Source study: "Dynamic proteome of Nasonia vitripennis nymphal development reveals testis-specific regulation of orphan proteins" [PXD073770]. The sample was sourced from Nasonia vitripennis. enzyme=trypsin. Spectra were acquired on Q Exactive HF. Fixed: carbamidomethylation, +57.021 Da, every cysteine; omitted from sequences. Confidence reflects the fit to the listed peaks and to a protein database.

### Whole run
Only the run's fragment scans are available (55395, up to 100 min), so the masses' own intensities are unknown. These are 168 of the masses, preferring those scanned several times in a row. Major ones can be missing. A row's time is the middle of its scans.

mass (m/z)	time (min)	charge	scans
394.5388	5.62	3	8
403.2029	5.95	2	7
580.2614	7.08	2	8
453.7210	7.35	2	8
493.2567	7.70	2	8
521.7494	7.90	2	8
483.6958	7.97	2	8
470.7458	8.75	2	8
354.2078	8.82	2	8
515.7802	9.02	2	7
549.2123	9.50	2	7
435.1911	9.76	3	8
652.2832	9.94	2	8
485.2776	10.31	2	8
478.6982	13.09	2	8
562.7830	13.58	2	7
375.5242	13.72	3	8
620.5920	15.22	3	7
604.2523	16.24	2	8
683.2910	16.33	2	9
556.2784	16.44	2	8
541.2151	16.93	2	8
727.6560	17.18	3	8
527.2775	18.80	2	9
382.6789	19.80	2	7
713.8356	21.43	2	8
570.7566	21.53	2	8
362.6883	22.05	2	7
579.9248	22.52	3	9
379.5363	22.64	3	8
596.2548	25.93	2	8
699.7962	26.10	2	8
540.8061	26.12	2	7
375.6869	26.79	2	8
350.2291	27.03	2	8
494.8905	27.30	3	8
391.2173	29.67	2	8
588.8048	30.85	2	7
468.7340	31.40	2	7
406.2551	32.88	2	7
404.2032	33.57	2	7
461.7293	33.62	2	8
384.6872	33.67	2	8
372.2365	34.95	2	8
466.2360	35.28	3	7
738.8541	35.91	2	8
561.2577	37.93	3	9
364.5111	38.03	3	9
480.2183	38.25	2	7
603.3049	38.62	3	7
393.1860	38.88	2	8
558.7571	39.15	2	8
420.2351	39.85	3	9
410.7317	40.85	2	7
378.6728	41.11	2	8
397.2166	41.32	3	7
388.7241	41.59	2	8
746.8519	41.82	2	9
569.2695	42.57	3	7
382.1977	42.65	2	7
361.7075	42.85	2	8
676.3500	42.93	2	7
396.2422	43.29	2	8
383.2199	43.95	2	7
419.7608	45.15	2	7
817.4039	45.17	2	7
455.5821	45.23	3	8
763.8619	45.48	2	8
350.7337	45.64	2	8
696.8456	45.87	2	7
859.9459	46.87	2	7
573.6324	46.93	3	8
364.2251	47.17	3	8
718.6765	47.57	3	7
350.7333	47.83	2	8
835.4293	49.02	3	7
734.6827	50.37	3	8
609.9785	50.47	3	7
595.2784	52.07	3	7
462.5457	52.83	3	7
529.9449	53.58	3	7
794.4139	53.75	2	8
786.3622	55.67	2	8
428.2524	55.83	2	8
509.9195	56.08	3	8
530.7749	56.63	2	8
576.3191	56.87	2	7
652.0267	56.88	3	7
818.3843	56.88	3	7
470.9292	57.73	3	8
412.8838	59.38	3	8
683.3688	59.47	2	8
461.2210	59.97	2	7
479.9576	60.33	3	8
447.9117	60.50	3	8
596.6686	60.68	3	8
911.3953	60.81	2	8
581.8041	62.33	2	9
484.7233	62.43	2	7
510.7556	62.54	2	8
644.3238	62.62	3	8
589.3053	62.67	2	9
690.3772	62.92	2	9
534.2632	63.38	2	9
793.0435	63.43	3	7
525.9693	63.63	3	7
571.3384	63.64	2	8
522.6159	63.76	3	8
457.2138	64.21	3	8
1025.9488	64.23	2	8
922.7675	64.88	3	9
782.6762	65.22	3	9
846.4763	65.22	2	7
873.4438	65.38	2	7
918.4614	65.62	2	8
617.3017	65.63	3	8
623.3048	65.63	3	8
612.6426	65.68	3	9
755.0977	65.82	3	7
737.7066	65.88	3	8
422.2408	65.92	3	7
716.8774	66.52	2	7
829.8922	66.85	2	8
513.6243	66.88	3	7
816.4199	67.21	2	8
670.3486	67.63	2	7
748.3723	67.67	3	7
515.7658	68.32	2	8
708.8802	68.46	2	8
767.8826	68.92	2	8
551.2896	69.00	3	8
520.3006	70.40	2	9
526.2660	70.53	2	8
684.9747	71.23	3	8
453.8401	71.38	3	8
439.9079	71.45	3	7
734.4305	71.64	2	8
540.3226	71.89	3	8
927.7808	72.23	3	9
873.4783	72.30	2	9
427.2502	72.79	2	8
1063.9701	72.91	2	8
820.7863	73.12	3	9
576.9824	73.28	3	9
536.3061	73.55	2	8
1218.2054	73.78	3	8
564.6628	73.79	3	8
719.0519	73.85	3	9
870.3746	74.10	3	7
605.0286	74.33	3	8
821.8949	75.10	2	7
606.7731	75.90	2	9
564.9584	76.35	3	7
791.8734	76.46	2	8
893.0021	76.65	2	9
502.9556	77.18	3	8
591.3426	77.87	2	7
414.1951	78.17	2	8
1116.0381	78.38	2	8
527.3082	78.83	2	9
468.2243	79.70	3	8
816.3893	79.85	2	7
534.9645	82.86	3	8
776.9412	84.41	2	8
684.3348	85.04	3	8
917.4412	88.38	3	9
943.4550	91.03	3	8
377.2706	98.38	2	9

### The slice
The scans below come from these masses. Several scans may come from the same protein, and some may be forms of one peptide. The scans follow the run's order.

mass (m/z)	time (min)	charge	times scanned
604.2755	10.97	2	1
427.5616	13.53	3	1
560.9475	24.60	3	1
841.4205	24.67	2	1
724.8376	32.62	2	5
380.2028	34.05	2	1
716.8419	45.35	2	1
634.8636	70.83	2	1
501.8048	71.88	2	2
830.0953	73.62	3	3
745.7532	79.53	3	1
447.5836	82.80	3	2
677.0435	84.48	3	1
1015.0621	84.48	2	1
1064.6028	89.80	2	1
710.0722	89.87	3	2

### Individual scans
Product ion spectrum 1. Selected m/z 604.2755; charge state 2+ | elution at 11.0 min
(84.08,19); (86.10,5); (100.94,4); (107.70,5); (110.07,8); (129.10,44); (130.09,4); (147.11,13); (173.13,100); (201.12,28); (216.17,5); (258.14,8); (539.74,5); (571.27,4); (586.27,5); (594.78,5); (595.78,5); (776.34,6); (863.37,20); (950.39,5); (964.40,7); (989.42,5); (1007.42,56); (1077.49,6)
Call: SLGSSEQDEQK
Probability: 0.99
Close rivals: n/a
Protein: Uncharacterized protein (A0A7M7HDN0)
Interpreted peaks: 84.08 imm(K-17), 86.10 imm(L/I), 129.10 y1-18, 130.09 y1-17, 147.11 y1, 173.13 a2, 201.12 b2, 258.14 b3, 776.34 y6, 863.37 y7, 989.42 y9-18, 1007.42 y9

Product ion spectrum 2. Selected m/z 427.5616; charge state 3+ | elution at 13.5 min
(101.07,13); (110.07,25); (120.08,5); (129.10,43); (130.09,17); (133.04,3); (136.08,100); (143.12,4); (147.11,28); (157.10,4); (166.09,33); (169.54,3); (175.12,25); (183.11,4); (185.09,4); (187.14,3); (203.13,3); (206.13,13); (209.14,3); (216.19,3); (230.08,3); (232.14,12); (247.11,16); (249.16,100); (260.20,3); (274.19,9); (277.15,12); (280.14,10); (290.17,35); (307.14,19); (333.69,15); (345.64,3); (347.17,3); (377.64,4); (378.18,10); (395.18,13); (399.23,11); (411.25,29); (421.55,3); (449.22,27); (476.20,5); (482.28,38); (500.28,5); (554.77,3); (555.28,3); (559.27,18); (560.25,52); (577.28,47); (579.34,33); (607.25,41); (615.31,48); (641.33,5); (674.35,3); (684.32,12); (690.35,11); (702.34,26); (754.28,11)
Call: RIETDSPAHVR
Probability: 0.99
Close rivals: n/a
Protein: Uncharacterized protein (A0A7M7HDN0)
Interpreted peaks: 110.07 imm(H), 175.12 y1, 206.13 y3(2+), 274.19 y2, 290.17 y5(2+), 333.69 y6(2+), 399.23 b3, 411.25 y3, 421.55 p-18(3+), 482.28 y4, 500.28 b4, 579.34 y5, 615.31 b5, 684.32 b6-18, 702.34 b6

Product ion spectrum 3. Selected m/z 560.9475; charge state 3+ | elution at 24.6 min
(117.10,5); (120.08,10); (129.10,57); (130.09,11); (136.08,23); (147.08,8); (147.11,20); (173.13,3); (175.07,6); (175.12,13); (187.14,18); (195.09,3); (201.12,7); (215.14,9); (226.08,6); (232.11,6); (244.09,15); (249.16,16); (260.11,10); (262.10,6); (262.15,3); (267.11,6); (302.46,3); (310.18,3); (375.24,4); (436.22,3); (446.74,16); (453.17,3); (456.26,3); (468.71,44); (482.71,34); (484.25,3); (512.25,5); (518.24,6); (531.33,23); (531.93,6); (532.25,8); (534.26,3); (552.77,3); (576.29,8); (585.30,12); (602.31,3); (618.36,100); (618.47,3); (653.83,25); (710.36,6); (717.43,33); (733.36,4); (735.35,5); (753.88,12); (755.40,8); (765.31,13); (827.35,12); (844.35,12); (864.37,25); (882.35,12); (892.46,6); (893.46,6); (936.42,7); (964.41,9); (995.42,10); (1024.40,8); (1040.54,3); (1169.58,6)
Call: SSSLHEEGHVSGVLSR
Probability: 0.99
Close rivals: n/a
Protein: Uncharacterized protein (A0A7M7HDN0)
Interpreted peaks: 147.08 a2, 173.13 internal-SL-28, 175.07 b2, 175.12 y1, 195.09 internal-GH, 201.12 internal-SL, 244.09 b3-18, 262.10 b3, 262.15 y2, 267.11 internal-HE, 375.24 y3, 453.17 internal-HEEG, 456.26 y9(2+), 482.71 b9(2+), 484.25 a5, 512.25 b5, 531.33 y5, 531.93 y15(3+), 532.25 b10(2+), 576.29 y11-18(2+), 585.30 y11(2+), 618.36 y6, 653.83 y12(2+), 710.36 y13(2+), 717.43 y7, 753.88 y14(2+), 827.35 b8, 936.42 a9, 964.41 b9, 1040.54 y10, 1169.58 y11

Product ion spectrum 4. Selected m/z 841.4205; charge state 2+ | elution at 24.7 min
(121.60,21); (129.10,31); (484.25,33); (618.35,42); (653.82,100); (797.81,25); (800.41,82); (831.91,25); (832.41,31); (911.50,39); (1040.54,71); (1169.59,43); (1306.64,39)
Call: SSSLHEEGHVSGVLSR via the M+1 peak
Probability: 0.90
Close rivals: n/a
Protein: Uncharacterized protein (A0A7M7HDN0)
Interpreted peaks: 618.35 y6, 653.82 y12(2+), 831.91 p-18(2+), 832.41 p-18(2+) 13C, 911.50 y9, 1040.54 y10, 1169.59 y11, 1306.64 y12

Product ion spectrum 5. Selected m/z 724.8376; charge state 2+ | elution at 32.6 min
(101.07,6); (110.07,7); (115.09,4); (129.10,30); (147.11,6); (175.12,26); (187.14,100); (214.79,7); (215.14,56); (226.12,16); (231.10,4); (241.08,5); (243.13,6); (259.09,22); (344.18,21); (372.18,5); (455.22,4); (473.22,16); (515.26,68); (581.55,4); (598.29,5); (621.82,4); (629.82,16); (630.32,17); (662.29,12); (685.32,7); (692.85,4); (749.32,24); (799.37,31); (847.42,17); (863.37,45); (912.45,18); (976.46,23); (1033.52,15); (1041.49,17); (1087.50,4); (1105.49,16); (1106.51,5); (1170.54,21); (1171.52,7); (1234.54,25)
Call: TLEELNSM[Oxidation]PNER
Probability: 0.99
Close rivals: n/a
Protein: Uncharacterized protein (A0A7M7HDN0)
Interpreted peaks: 175.12 y1, 187.14 a2, 215.14 b2, 231.10 internal-EE-28, 241.08 internal-EE-18, 243.13 internal-LE, 259.09 internal-EE, 344.18 b3, 372.18 internal-LEE, 455.22 b4-18, 473.22 b4, 515.26 y4, 662.29 y5, 749.32 y6, 799.37 y7-64, 863.37 y7, 912.45 y8-64, 976.46 y8, 1041.49 y9-64, 1105.49 y9, 1170.54 y10-64, 1234.54 y10

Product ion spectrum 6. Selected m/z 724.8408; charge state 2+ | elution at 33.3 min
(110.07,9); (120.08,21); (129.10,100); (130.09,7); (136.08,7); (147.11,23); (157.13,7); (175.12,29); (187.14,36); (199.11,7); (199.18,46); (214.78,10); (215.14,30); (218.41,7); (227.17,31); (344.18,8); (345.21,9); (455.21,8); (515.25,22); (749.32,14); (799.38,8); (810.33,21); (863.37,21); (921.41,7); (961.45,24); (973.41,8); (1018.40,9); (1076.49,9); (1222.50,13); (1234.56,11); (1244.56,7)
Same precursor as scan 5. The peaks in common include that scan's b2, b3, y1, y4, y6 and y7.
Call: TLEELNSM[Oxidation]PNER
Probability: 0.99
Close rivals: n/a
Protein: Uncharacterized protein (A0A7M7HDN0)
Interpreted peaks: 175.12 y1, 187.14 a2, 215.14 b2, 344.18 b3, 515.25 y4, 749.32 y6, 863.37 y7

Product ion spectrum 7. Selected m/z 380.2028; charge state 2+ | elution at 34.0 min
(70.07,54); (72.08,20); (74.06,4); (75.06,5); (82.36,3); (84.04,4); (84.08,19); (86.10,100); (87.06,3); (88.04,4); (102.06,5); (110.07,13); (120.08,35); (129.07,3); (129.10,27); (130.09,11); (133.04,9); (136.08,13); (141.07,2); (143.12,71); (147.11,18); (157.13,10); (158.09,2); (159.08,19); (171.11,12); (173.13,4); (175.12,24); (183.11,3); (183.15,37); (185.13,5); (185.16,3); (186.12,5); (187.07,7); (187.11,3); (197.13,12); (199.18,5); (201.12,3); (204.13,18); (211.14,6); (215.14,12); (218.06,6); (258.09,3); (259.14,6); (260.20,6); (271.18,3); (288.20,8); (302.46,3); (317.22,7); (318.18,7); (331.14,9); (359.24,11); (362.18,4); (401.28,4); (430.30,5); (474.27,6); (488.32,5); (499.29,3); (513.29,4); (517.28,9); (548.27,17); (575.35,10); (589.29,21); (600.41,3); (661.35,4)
Call: GIDDALR
Probability: 0.99
Close rivals: n/a
Protein: Uncharacterized protein (A0A7M7HDN0)
Interpreted peaks: 86.10 imm(L/I), 88.04 imm(D), 143.12 a2, 158.09 y1-17, 171.11 b2, 175.12 y1, 271.18 y2-17, 288.20 y2, 359.24 y3, 474.27 y4, 589.29 y5

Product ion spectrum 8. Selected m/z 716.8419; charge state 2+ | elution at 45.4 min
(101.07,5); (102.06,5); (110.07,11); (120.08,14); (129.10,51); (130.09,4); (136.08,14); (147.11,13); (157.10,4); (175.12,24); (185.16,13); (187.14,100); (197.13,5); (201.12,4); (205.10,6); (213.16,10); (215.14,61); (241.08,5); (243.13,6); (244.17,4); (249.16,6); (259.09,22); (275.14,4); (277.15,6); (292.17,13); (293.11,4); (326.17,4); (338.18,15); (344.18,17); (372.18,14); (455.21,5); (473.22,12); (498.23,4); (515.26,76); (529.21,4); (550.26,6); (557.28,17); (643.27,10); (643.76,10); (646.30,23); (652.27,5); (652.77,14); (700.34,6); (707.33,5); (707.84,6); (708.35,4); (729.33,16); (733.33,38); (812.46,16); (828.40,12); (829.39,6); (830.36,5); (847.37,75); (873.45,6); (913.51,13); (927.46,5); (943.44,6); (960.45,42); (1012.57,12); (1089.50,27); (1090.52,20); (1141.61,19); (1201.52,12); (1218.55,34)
Compared with scan 5, this peptide measures about 15.99 Da lighter. Recurring here: that scan's b2, b3, b4, y1 and y4. Shifted by that mass: that scan's y5 to 646.30, y6 to 733.33, y7 to 847.37, y8 to 960.45, y9 to 1089.50.
Call: TLEELNSMPNER
Probability: 0.99
Close rivals: n/a
Protein: Uncharacterized protein (A0A7M7HDN0)
Interpreted peaks: 102.06 imm(E), 175.12 y1, 187.14 a2, 197.13 b2-18, 215.14 b2, 241.08 internal-EE-18, 243.13 internal-LE, 259.09 internal-EE, 326.17 b3-18, 344.18 b3, 372.18 internal-LEE, 455.21 b4-18, 473.22 b4, 498.23 y4-17, 515.26 y4, 646.30 y5, 707.84 p-18(2+), 733.33 y6, 847.37 y7, 943.44 y8-17, 960.45 y8, 1089.50 y9, 1201.52 y10-17, 1218.55 y10

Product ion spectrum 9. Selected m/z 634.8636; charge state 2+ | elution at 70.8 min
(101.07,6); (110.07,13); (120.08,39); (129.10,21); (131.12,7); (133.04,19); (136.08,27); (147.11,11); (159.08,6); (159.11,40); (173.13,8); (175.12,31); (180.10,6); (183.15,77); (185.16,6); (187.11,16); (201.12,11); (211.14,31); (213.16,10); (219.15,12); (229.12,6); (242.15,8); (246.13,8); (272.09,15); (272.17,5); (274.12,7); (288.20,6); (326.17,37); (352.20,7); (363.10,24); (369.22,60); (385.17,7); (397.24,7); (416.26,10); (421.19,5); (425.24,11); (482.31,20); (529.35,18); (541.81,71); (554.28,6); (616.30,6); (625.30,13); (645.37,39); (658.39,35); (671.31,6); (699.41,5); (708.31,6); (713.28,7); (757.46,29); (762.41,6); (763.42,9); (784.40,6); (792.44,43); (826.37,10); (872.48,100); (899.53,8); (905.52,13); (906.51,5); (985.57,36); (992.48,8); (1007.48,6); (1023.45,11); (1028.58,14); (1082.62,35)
Call: SVPLDVEIQLR
Probability: 0.99
Close rivals: n/a
Protein: Uncharacterized protein (A0A7M7HDN0)
Interpreted peaks: 101.07 imm(Q), 159.11 a2, 175.12 y1, 187.11 b2, 288.20 y2, 326.17 internal-PLD, 397.24 b4, 416.26 y3, 425.24 internal-VPLD, 529.35 y4, 541.81 y9(2+), 554.28 internal-PLDVE, 658.39 y5, 757.46 y6, 872.48 y7, 985.57 y8, 1082.62 y9
Further peaks fit a co-eluting peptide: SDCLFYLPPR, 2+, precursor 634.31. Ions: 272.17 y2, 363.10 b3, 369.22 y3, 482.31 y4, 645.37 y5, 792.44 y6, 905.52 y7

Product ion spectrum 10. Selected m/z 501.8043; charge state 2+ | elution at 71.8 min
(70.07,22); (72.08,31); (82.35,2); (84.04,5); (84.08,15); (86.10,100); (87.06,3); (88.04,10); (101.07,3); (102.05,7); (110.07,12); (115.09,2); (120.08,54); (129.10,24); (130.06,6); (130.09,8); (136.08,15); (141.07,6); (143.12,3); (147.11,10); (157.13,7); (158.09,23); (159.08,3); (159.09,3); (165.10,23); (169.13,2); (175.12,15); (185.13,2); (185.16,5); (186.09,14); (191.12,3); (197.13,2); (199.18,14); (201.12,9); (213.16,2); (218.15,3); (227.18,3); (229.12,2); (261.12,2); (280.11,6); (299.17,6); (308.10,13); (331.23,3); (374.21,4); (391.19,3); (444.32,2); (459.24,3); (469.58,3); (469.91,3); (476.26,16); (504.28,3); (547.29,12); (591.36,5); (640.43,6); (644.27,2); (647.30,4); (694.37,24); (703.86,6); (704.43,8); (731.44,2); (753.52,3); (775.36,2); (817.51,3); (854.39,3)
Call: NALLM[Oxidation]ILAK
Probability: 0.99
Close rivals: n/a
Protein: K Homology domain-containing protein (A0A7M7HCV5)
Interpreted peaks: 84.08 imm(K-17), 86.10 imm(L/I), 87.06 a1, 129.10 y1-18, 130.09 y1-17, 147.11 y1, 158.09 a2, 186.09 b2, 201.12 y2-17, 218.15 y2, 299.17 b3, 331.23 y3, 374.21 internal-LLM[Oxidation], 444.32 y4, 591.36 y5, 640.43 y6-64, 704.43 y6, 753.52 y7-64, 817.51 y7

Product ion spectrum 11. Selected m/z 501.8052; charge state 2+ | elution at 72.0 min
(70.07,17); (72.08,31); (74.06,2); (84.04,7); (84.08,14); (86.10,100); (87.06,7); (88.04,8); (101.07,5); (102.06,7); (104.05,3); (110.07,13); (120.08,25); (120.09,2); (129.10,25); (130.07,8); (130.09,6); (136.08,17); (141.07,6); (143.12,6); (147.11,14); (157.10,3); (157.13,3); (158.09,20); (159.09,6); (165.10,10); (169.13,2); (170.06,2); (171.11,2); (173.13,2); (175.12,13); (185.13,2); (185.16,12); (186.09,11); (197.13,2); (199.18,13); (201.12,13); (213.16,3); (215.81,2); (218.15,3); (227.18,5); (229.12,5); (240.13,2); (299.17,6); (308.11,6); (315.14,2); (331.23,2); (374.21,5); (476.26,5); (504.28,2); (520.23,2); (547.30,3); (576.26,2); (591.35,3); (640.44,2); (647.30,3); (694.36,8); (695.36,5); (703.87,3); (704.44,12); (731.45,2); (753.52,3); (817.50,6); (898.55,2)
The same precursor as scan 10 and at about the same time. The peaks in common include that scan's b2, b3, y1, y2, y3, y5 and y6.
Call: NALLM[Oxidation]ILAK
Probability: 0.99
Close rivals: n/a
Protein: K Homology domain-containing protein (A0A7M7HCV5)
Interpreted peaks: 84.08 imm(K-17), 86.10 imm(L/I), 87.06 a1, 104.05 imm(M), 129.10 y1-18, 130.09 y1-17, 147.11 y1, 158.09 a2, 186.09 b2, 201.12 y2-17, 218.15 y2, 299.17 b3, 331.23 y3, 374.21 internal-LLM[Oxidation], 591.35 y5, 640.44 y6-64, 704.44 y6, 753.52 y7-64

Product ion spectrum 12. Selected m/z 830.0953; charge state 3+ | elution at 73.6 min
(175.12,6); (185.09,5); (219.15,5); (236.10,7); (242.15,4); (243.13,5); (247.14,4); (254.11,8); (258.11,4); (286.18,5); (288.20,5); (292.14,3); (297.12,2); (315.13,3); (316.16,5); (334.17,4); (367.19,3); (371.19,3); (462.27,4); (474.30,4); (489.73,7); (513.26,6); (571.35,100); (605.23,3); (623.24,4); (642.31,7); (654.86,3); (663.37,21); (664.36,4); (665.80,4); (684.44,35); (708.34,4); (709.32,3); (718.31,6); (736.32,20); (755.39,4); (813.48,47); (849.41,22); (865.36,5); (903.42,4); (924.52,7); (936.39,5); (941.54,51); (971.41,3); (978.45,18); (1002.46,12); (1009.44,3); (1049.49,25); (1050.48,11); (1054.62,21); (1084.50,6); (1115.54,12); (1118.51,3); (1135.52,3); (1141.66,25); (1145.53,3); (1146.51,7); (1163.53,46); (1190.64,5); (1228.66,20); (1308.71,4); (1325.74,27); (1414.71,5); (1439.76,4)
Call: GPHSEDIIEANPSSLQEIPSVIR
Probability: 0.99
Close rivals: n/a
Protein: Uncharacterized protein (A0A7M7HDN0)
Interpreted peaks: 175.12 y1, 185.09 internal-PS, 242.15 internal-LQ, 243.13 internal-IE, 258.11 internal-QE, 286.18 y5(2+), 288.20 y2, 292.14 b3, 297.12 internal-EAN-18, 315.13 internal-EAN, 371.19 internal-LQE, 462.27 y8-18(2+), 474.30 y4, 489.73 b9(2+), 513.26 internal-PSSLQ, 571.35 y5, 605.23 b6-18, 623.24 b6, 642.31 internal-PSSLQE, 654.86 y12-17(2+), 663.37 y12(2+), 665.80 b13-17(2+), 684.44 y6, 709.32 b14-17(2+), 718.31 b7-18, 736.32 b7, 813.48 y7, 849.41 b8, 924.52 y8-17, 941.54 y8, 978.45 b9, 1049.49 b10, 1054.62 y9, 1141.66 y10, 1145.53 b11-18, 1146.51 b11-17, 1163.53 b11, 1308.71 y12-17, 1325.74 y12

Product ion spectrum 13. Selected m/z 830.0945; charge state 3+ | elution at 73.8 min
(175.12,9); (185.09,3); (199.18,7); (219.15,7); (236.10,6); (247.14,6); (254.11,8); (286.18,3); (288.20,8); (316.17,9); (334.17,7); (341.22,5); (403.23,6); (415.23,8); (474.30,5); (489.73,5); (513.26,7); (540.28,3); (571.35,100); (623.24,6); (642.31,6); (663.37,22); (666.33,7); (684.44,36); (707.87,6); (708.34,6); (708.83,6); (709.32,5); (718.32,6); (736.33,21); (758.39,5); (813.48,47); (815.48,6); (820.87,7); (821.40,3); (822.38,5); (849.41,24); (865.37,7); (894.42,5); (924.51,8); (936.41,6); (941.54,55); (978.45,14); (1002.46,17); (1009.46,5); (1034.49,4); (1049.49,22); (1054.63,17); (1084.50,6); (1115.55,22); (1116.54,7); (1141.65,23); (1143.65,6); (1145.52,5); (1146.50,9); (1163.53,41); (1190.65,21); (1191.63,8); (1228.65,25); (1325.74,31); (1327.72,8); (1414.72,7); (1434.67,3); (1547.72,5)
Same precursor as scan 12 and at about the same time. Shared peaks include scan 12's y5(2+), y6, y7, y8, y9, y10, y12 and y12(2+).
Call: GPHSEDIIEANPSSLQEIPSVIR
Probability: 0.99
Close rivals: n/a
Protein: Uncharacterized protein (A0A7M7HDN0)
Interpreted peaks: 175.12 y1, 185.09 internal-PS, 286.18 y5(2+), 288.20 y2, 474.30 y4, 489.73 b9(2+), 513.26 internal-PSSLQ, 571.35 y5, 623.24 b6, 642.31 internal-PSSLQE, 663.37 y12(2+), 684.44 y6, 708.83 b14-18(2+), 709.32 b14-17(2+), 718.32 b7-18, 736.33 b7, 813.48 y7, 849.41 b8, 894.42 b17-17(2+), 924.51 y8-17, 941.54 y8, 978.45 b9, 1049.49 b10, 1054.63 y9, 1141.65 y10, 1145.52 b11-18, 1146.50 b11-17, 1163.53 b11, 1325.74 y12, 1547.72 b15

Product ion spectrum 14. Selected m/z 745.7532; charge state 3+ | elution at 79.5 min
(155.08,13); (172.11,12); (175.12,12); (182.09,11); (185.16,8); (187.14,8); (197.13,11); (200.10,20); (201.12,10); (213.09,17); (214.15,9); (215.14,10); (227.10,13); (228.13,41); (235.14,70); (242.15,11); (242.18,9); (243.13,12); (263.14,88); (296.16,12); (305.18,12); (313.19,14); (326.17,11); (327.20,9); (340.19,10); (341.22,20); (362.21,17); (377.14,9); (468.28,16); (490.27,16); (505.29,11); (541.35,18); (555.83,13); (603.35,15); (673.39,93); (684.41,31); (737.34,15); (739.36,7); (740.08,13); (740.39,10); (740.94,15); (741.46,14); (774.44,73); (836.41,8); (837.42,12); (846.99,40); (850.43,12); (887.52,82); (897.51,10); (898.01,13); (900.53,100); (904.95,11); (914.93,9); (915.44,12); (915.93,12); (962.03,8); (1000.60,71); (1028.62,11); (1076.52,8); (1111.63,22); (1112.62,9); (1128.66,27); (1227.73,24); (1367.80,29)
Call: QALETPDIPELKPYVPGVIR
Probability: 0.99
Close rivals: n/a
Protein: Tropomodulin (A0A7M7T6F5)
Interpreted peaks: 172.11 a2, 175.12 y1, 182.09 b2-18, 200.10 b2, 296.16 b3-17, 313.19 b3, 326.17 internal-PDI, 340.19 internal-IPE, 468.28 internal-PELK, 541.35 y5, 684.41 y12(2+), 737.34 b7-18, 740.08 p-17(3+), 740.94 y13(2+), 846.99 y15(2+), 850.43 b8-18, 897.51 y16(2+), 898.01 y16(2+) 13C, 900.53 y8, 962.03 y17(2+), 1028.62 y9, 1076.52 b10-18, 1367.80 y12
Further peaks fit a co-eluting peptide: YVVQLLTPASLTGK, 2+, precursor 745.43. Ions: 263.14 b2, 305.18 y3, 362.21 b3, 603.35 b5, 673.39 y7, 774.44 y8, 887.52 y9, 1000.60 y10, 1128.66 y11, 1227.73 y12

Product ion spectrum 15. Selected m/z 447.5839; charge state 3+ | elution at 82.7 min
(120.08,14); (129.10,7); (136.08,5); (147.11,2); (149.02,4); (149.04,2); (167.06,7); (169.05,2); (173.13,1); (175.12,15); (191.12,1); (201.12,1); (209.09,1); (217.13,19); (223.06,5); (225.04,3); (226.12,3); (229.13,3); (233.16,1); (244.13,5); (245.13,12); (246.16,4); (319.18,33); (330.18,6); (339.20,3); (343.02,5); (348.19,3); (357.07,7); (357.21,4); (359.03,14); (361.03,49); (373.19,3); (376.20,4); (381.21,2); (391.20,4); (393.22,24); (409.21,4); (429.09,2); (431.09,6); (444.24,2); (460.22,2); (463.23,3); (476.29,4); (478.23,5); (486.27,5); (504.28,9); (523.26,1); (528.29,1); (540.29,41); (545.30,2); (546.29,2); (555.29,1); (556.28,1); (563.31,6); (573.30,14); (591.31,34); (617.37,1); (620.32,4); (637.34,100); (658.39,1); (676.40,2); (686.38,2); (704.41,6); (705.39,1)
Call: DKFSLIPFFAR
Probability: 0.99
Close rivals: n/a
Protein: Uncharacterized protein (A0A7M7HDN0)
Interpreted peaks: 120.08 imm(F), 173.13 internal-SL-28, 175.12 y1, 201.12 internal-SL, 217.13 internal-PF-28, 226.12 b2-18, 229.13 y2-17, 244.13 b2, 245.13 internal-PF, 246.16 y2, 319.18 y5(2+), 330.18 internal-FSL-18, 348.19 internal-FSL, 373.19 b3-18, 376.20 y3-17, 391.20 b3, 393.22 y3, 460.22 b4-18, 476.29 internal-KFSL, 478.23 b4, 523.26 y4-17, 540.29 y4, 563.31 a5, 573.30 b5-18, 591.31 b5, 620.32 y5-17, 637.34 y5, 686.38 b6-18

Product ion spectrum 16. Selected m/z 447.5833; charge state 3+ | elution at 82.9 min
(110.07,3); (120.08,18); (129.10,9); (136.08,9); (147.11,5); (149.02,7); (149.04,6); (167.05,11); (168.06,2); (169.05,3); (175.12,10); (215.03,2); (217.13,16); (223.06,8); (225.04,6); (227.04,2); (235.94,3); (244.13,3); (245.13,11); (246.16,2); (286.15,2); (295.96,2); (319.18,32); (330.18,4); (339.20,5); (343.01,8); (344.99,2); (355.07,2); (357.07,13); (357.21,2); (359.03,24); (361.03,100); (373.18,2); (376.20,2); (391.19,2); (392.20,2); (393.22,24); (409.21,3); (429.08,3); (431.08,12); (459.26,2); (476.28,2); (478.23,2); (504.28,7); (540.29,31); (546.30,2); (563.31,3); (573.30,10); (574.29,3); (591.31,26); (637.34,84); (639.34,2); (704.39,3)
Same precursor as scan 15 and at about the same time. Recurring here: scan 15's b4, b5, y1, y2, y3, y4, y5 and y5(2+).
Call: DKFSLIPFFAR
Probability: 0.99
Close rivals: n/a
Protein: Uncharacterized protein (A0A7M7HDN0)
Interpreted peaks: 120.08 imm(F), 175.12 y1, 217.13 internal-PF-28, 244.13 b2, 245.13 internal-PF, 246.16 y2, 319.18 y5(2+), 373.18 b3-18, 376.20 y3-17, 391.19 b3, 392.20 internal-PFF, 393.22 y3, 476.28 internal-KFSL, 478.23 b4, 540.29 y4, 563.31 a5, 573.30 b5-18, 574.29 b5-17, 591.31 b5, 637.34 y5, 704.39 b6

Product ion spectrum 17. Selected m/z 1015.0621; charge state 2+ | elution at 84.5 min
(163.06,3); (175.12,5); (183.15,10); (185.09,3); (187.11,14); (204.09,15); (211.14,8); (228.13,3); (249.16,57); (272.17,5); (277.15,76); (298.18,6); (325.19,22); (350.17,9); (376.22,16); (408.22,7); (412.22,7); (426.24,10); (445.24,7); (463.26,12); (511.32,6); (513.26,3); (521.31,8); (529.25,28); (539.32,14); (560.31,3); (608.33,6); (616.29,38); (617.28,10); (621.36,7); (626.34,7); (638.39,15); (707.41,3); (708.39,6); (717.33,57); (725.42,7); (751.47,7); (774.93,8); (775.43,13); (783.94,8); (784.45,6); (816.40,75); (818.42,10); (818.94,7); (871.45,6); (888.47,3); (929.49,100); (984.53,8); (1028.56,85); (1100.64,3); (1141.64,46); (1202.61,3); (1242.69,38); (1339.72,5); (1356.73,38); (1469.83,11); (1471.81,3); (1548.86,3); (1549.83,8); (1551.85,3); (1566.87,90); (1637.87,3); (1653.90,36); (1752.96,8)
Call: LYVSPLNTLVIVTSPCPR
Probability: 0.99
Close rivals: n/a
Protein: Uncharacterized protein (A0A7M7HDN0)
Interpreted peaks: 175.12 y1, 183.15 internal-PL-28, 185.09 internal-SP, 187.11 internal-VS, 211.14 internal-PL, 228.13 internal-LN, 249.16 a2, 272.17 y2, 277.15 b2, 298.18 internal-SPL, 325.19 internal-PLN, 350.17 internal-YVS, 376.22 b3, 412.22 internal-SPLN, 426.24 internal-PLNT, 445.24 b4-18, 463.26 b4, 529.25 y4, 539.32 internal-PLNTL, 560.31 b5, 616.29 y5, 638.39 internal-PLNTLV, 717.33 y6, 774.93 y14-18(2+), 775.43 y14-17(2+), 783.94 y14(2+), 816.40 y7, 818.94 y15-17(2+), 871.45 b8-17, 888.47 b8, 929.49 y8, 984.53 b9-17, 1028.56 y9, 1100.64 b10, 1141.64 y10, 1242.69 y11, 1356.73 y12, 1548.86 y14-18, 1549.83 y14-17, 1566.87 y14, 1653.90 y15, 1752.96 y16

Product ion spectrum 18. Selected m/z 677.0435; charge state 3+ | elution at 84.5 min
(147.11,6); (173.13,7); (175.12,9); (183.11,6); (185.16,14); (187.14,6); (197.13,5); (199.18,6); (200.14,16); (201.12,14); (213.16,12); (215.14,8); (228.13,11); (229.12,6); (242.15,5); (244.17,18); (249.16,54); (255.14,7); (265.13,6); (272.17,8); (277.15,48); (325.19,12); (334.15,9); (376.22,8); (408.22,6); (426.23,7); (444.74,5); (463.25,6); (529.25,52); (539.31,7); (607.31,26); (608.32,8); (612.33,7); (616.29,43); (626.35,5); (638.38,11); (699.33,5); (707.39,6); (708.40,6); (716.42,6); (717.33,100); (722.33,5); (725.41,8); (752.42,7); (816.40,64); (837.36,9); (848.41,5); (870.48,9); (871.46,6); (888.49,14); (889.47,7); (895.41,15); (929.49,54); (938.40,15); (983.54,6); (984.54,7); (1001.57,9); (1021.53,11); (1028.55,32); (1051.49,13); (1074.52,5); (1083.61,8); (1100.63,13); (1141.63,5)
Same neutral mass as scan 17, in a different charge state and at about the same time. Recurring here: scan 17's y2, y4, y5, y6, y7, y8, y9 and y10.
Call: LYVSPLNTLVIVTSPCPR
Probability: 0.99
Close rivals: n/a
Protein: Uncharacterized protein (A0A7M7HDN0)
Interpreted peaks: 173.13 internal-VT-28, 175.12 y1, 183.11 internal-VT-18, 185.16 internal-LV-28, 187.14 internal-TL-28, 197.13 internal-TL-18, 200.14 internal-LN-28, 201.12 internal-VT, 213.16 internal-LV, 215.14 internal-TL, 228.13 internal-LN, 249.16 a2, 255.14 y2-17, 265.13 y4(2+), 272.17 y2, 277.15 b2, 325.19 internal-PLN, 376.22 b3, 426.23 internal-PLNT, 463.25 b4, 529.25 y4, 539.31 internal-PLNTL, 616.29 y5, 638.38 internal-PLNTLV, 699.33 y6-18, 717.33 y6, 816.40 y7, 871.46 b8-17, 888.49 b8, 929.49 y8, 984.54 b9-17, 1001.57 b9, 1028.55 y9, 1083.61 b10-17, 1100.63 b10, 1141.63 y10

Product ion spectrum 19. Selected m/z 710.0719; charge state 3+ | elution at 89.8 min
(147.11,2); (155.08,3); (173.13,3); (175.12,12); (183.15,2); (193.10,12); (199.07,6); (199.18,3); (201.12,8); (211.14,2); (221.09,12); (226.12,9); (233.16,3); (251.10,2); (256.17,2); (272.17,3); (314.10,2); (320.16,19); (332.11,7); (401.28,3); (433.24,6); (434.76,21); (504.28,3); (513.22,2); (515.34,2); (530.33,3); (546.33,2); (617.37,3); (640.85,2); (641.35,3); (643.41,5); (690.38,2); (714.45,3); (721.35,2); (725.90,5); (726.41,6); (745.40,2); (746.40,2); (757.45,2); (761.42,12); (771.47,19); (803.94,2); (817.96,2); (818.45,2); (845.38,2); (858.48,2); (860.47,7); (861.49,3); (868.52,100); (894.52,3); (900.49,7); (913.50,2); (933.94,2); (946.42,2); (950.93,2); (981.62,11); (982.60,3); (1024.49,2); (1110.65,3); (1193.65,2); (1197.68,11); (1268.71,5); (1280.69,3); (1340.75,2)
Call: GYVLLATAAASELPGALELLR
Probability: 0.99
Close rivals: n/a
Protein: Uncharacterized protein (A0A7M7HDN0)
Interpreted peaks: 155.08 internal-PG, 175.12 y1, 183.15 internal-LP-28, 193.10 a2, 211.14 internal-LP, 221.09 b2, 226.12 internal-PGA, 320.16 b3, 401.28 y3, 433.24 b4, 434.76 y8(2+), 530.33 y4, 546.33 b5, 617.37 b6, 643.41 y5, 714.45 y6, 771.47 y7, 868.52 y8, 1110.65 y10, 1197.68 y11, 1268.71 y12

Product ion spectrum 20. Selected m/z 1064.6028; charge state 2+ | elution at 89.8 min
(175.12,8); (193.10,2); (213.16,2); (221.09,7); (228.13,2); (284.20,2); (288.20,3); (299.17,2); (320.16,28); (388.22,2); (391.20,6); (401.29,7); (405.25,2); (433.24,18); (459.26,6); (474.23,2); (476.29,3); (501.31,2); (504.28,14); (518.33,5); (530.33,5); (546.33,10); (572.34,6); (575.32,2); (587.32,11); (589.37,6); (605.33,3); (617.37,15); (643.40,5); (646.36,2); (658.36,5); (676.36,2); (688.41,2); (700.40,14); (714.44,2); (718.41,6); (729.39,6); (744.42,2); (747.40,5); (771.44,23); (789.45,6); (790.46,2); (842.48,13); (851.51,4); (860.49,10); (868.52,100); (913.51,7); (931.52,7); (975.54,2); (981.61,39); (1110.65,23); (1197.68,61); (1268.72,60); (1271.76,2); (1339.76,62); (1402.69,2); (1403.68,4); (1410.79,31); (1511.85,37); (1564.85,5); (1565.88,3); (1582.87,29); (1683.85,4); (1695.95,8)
Same neutral mass as scan 19, at another charge and at about the same time. The peaks in common include that scan's b6, y1, y3, y4, y8, y10, y11 and y12.
Call: GYVLLATAAASELPGALELLR
Probability: 0.99
Close rivals: n/a
Protein: Uncharacterized protein (A0A7M7HDN0)
Interpreted peaks: 175.12 y1, 193.10 a2, 213.16 internal-VL, 221.09 b2, 288.20 y2, 320.16 b3, 401.29 y3, 433.24 b4, 530.33 y4, 546.33 b5, 589.37 a6, 617.37 b6, 700.40 b7-18, 718.41 b7, 771.44 b8-18, 789.45 b8, 842.48 b9-18, 860.49 b9, 868.52 y8, 913.51 b10-18, 931.52 b10, 981.61 y9, 1110.65 y10, 1197.68 y11, 1268.72 y12, 1339.76 y13, 1410.79 y14, 1511.85 y15, 1564.85 y16-18, 1582.87 y16, 1695.95 y17

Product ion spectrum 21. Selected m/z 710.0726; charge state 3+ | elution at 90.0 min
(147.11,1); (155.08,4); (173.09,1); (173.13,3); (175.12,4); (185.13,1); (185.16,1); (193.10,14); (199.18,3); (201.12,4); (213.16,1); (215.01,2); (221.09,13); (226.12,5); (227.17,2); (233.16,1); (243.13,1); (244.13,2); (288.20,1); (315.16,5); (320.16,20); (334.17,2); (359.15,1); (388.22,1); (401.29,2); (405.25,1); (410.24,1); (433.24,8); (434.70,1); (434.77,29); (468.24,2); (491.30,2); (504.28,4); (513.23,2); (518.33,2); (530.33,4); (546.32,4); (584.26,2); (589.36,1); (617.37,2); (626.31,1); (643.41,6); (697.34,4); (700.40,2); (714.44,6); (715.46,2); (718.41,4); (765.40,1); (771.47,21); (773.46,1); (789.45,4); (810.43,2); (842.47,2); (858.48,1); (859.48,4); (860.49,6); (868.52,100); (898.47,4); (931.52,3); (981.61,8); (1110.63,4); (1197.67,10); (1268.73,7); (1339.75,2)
The same precursor as scan 19 and at about the same time. Recurring here: scan 19's y4, y5, y6, y7, y8, y8(2+), y11 and y12.
Call: GYVLLATAAASELPGALELLR
Probability: 0.99
Close rivals: n/a
Protein: Uncharacterized protein (A0A7M7HDN0)
Interpreted peaks: 155.08 internal-PG, 173.09 internal-AT, 175.12 y1, 185.13 internal-LA, 185.16 internal-VL-28, 193.10 a2, 199.18 internal-LL-28, 213.16 internal-VL, 221.09 b2, 226.12 internal-PGA, 227.17 internal-LL, 243.13 internal-EL, 244.13 internal-ATA, 288.20 y2, 315.16 internal-ATAA, 320.16 b3, 359.15 internal-AASE, 401.29 y3, 405.25 a4, 433.24 b4, 434.77 y8(2+), 468.24 internal-PGALE, 491.30 y9(2+), 518.33 a5, 530.33 y4, 546.32 b5, 617.37 b6, 643.41 y5, 700.40 b7-18, 714.44 y6, 718.41 b7, 771.47 y7, 789.45 b8, 842.47 b9-18, 860.49 b9, 868.52 y8, 931.52 b10, 981.61 y9, 1197.67 y11, 1268.73 y12, 1339.75 y13

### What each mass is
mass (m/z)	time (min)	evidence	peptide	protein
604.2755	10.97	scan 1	SLGSSEQDEQK	Uncharacterized protein (A0A7M7HDN0)
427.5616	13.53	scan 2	RIETDSPAHVR	Uncharacterized protein (A0A7M7HDN0)
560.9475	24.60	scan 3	SSSLHEEGHVSGVLSR	Uncharacterized protein (A0A7M7HDN0)
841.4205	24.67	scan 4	SSSLHEEGHVSGVLSR via the M+1 peak	Uncharacterized protein (A0A7M7HDN0)
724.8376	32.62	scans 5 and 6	TLEELNSM[Oxidation]PNER	Uncharacterized protein (A0A7M7HDN0)
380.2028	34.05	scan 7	GIDDALR	Uncharacterized protein (A0A7M7HDN0)
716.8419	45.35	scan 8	TLEELNSMPNER	Uncharacterized protein (A0A7M7HDN0)
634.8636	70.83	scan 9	SVPLDVEIQLR	Uncharacterized protein (A0A7M7HDN0)
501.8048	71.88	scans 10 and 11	NALLM[Oxidation]ILAK	K Homology domain-containing protein (A0A7M7HCV5)
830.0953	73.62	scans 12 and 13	GPHSEDIIEANPSSLQEIPSVIR	Uncharacterized protein (A0A7M7HDN0)
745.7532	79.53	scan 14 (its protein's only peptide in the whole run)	QALETPDIPELKPYVPGVIR	Tropomodulin (A0A7M7T6F5) (rests on one peptide)
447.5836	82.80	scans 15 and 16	DKFSLIPFFAR	Uncharacterized protein (A0A7M7HDN0)
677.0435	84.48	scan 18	LYVSPLNTLVIVTSPCPR	Uncharacterized protein (A0A7M7HDN0)
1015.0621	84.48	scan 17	LYVSPLNTLVIVTSPCPR	Uncharacterized protein (A0A7M7HDN0)
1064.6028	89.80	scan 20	GYVLLATAAASELPGALELLR	Uncharacterized protein (A0A7M7HDN0)
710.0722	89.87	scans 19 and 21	GYVLLATAAASELPGALELLR	Uncharacterized protein (A0A7M7HDN0)

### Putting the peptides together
- Scans 1, 2, 3, 4, 5, 6, 7, 8, 9, 12, 13, 15, 16, 17, 18, 19, 20 and 21: 10 peptides of Uncharacterized protein (A0A7M7HDN0). These scans cover residues 55-61, 216-226, 256-271, 283-293, 312-396 and 503-513 of its 548 residues.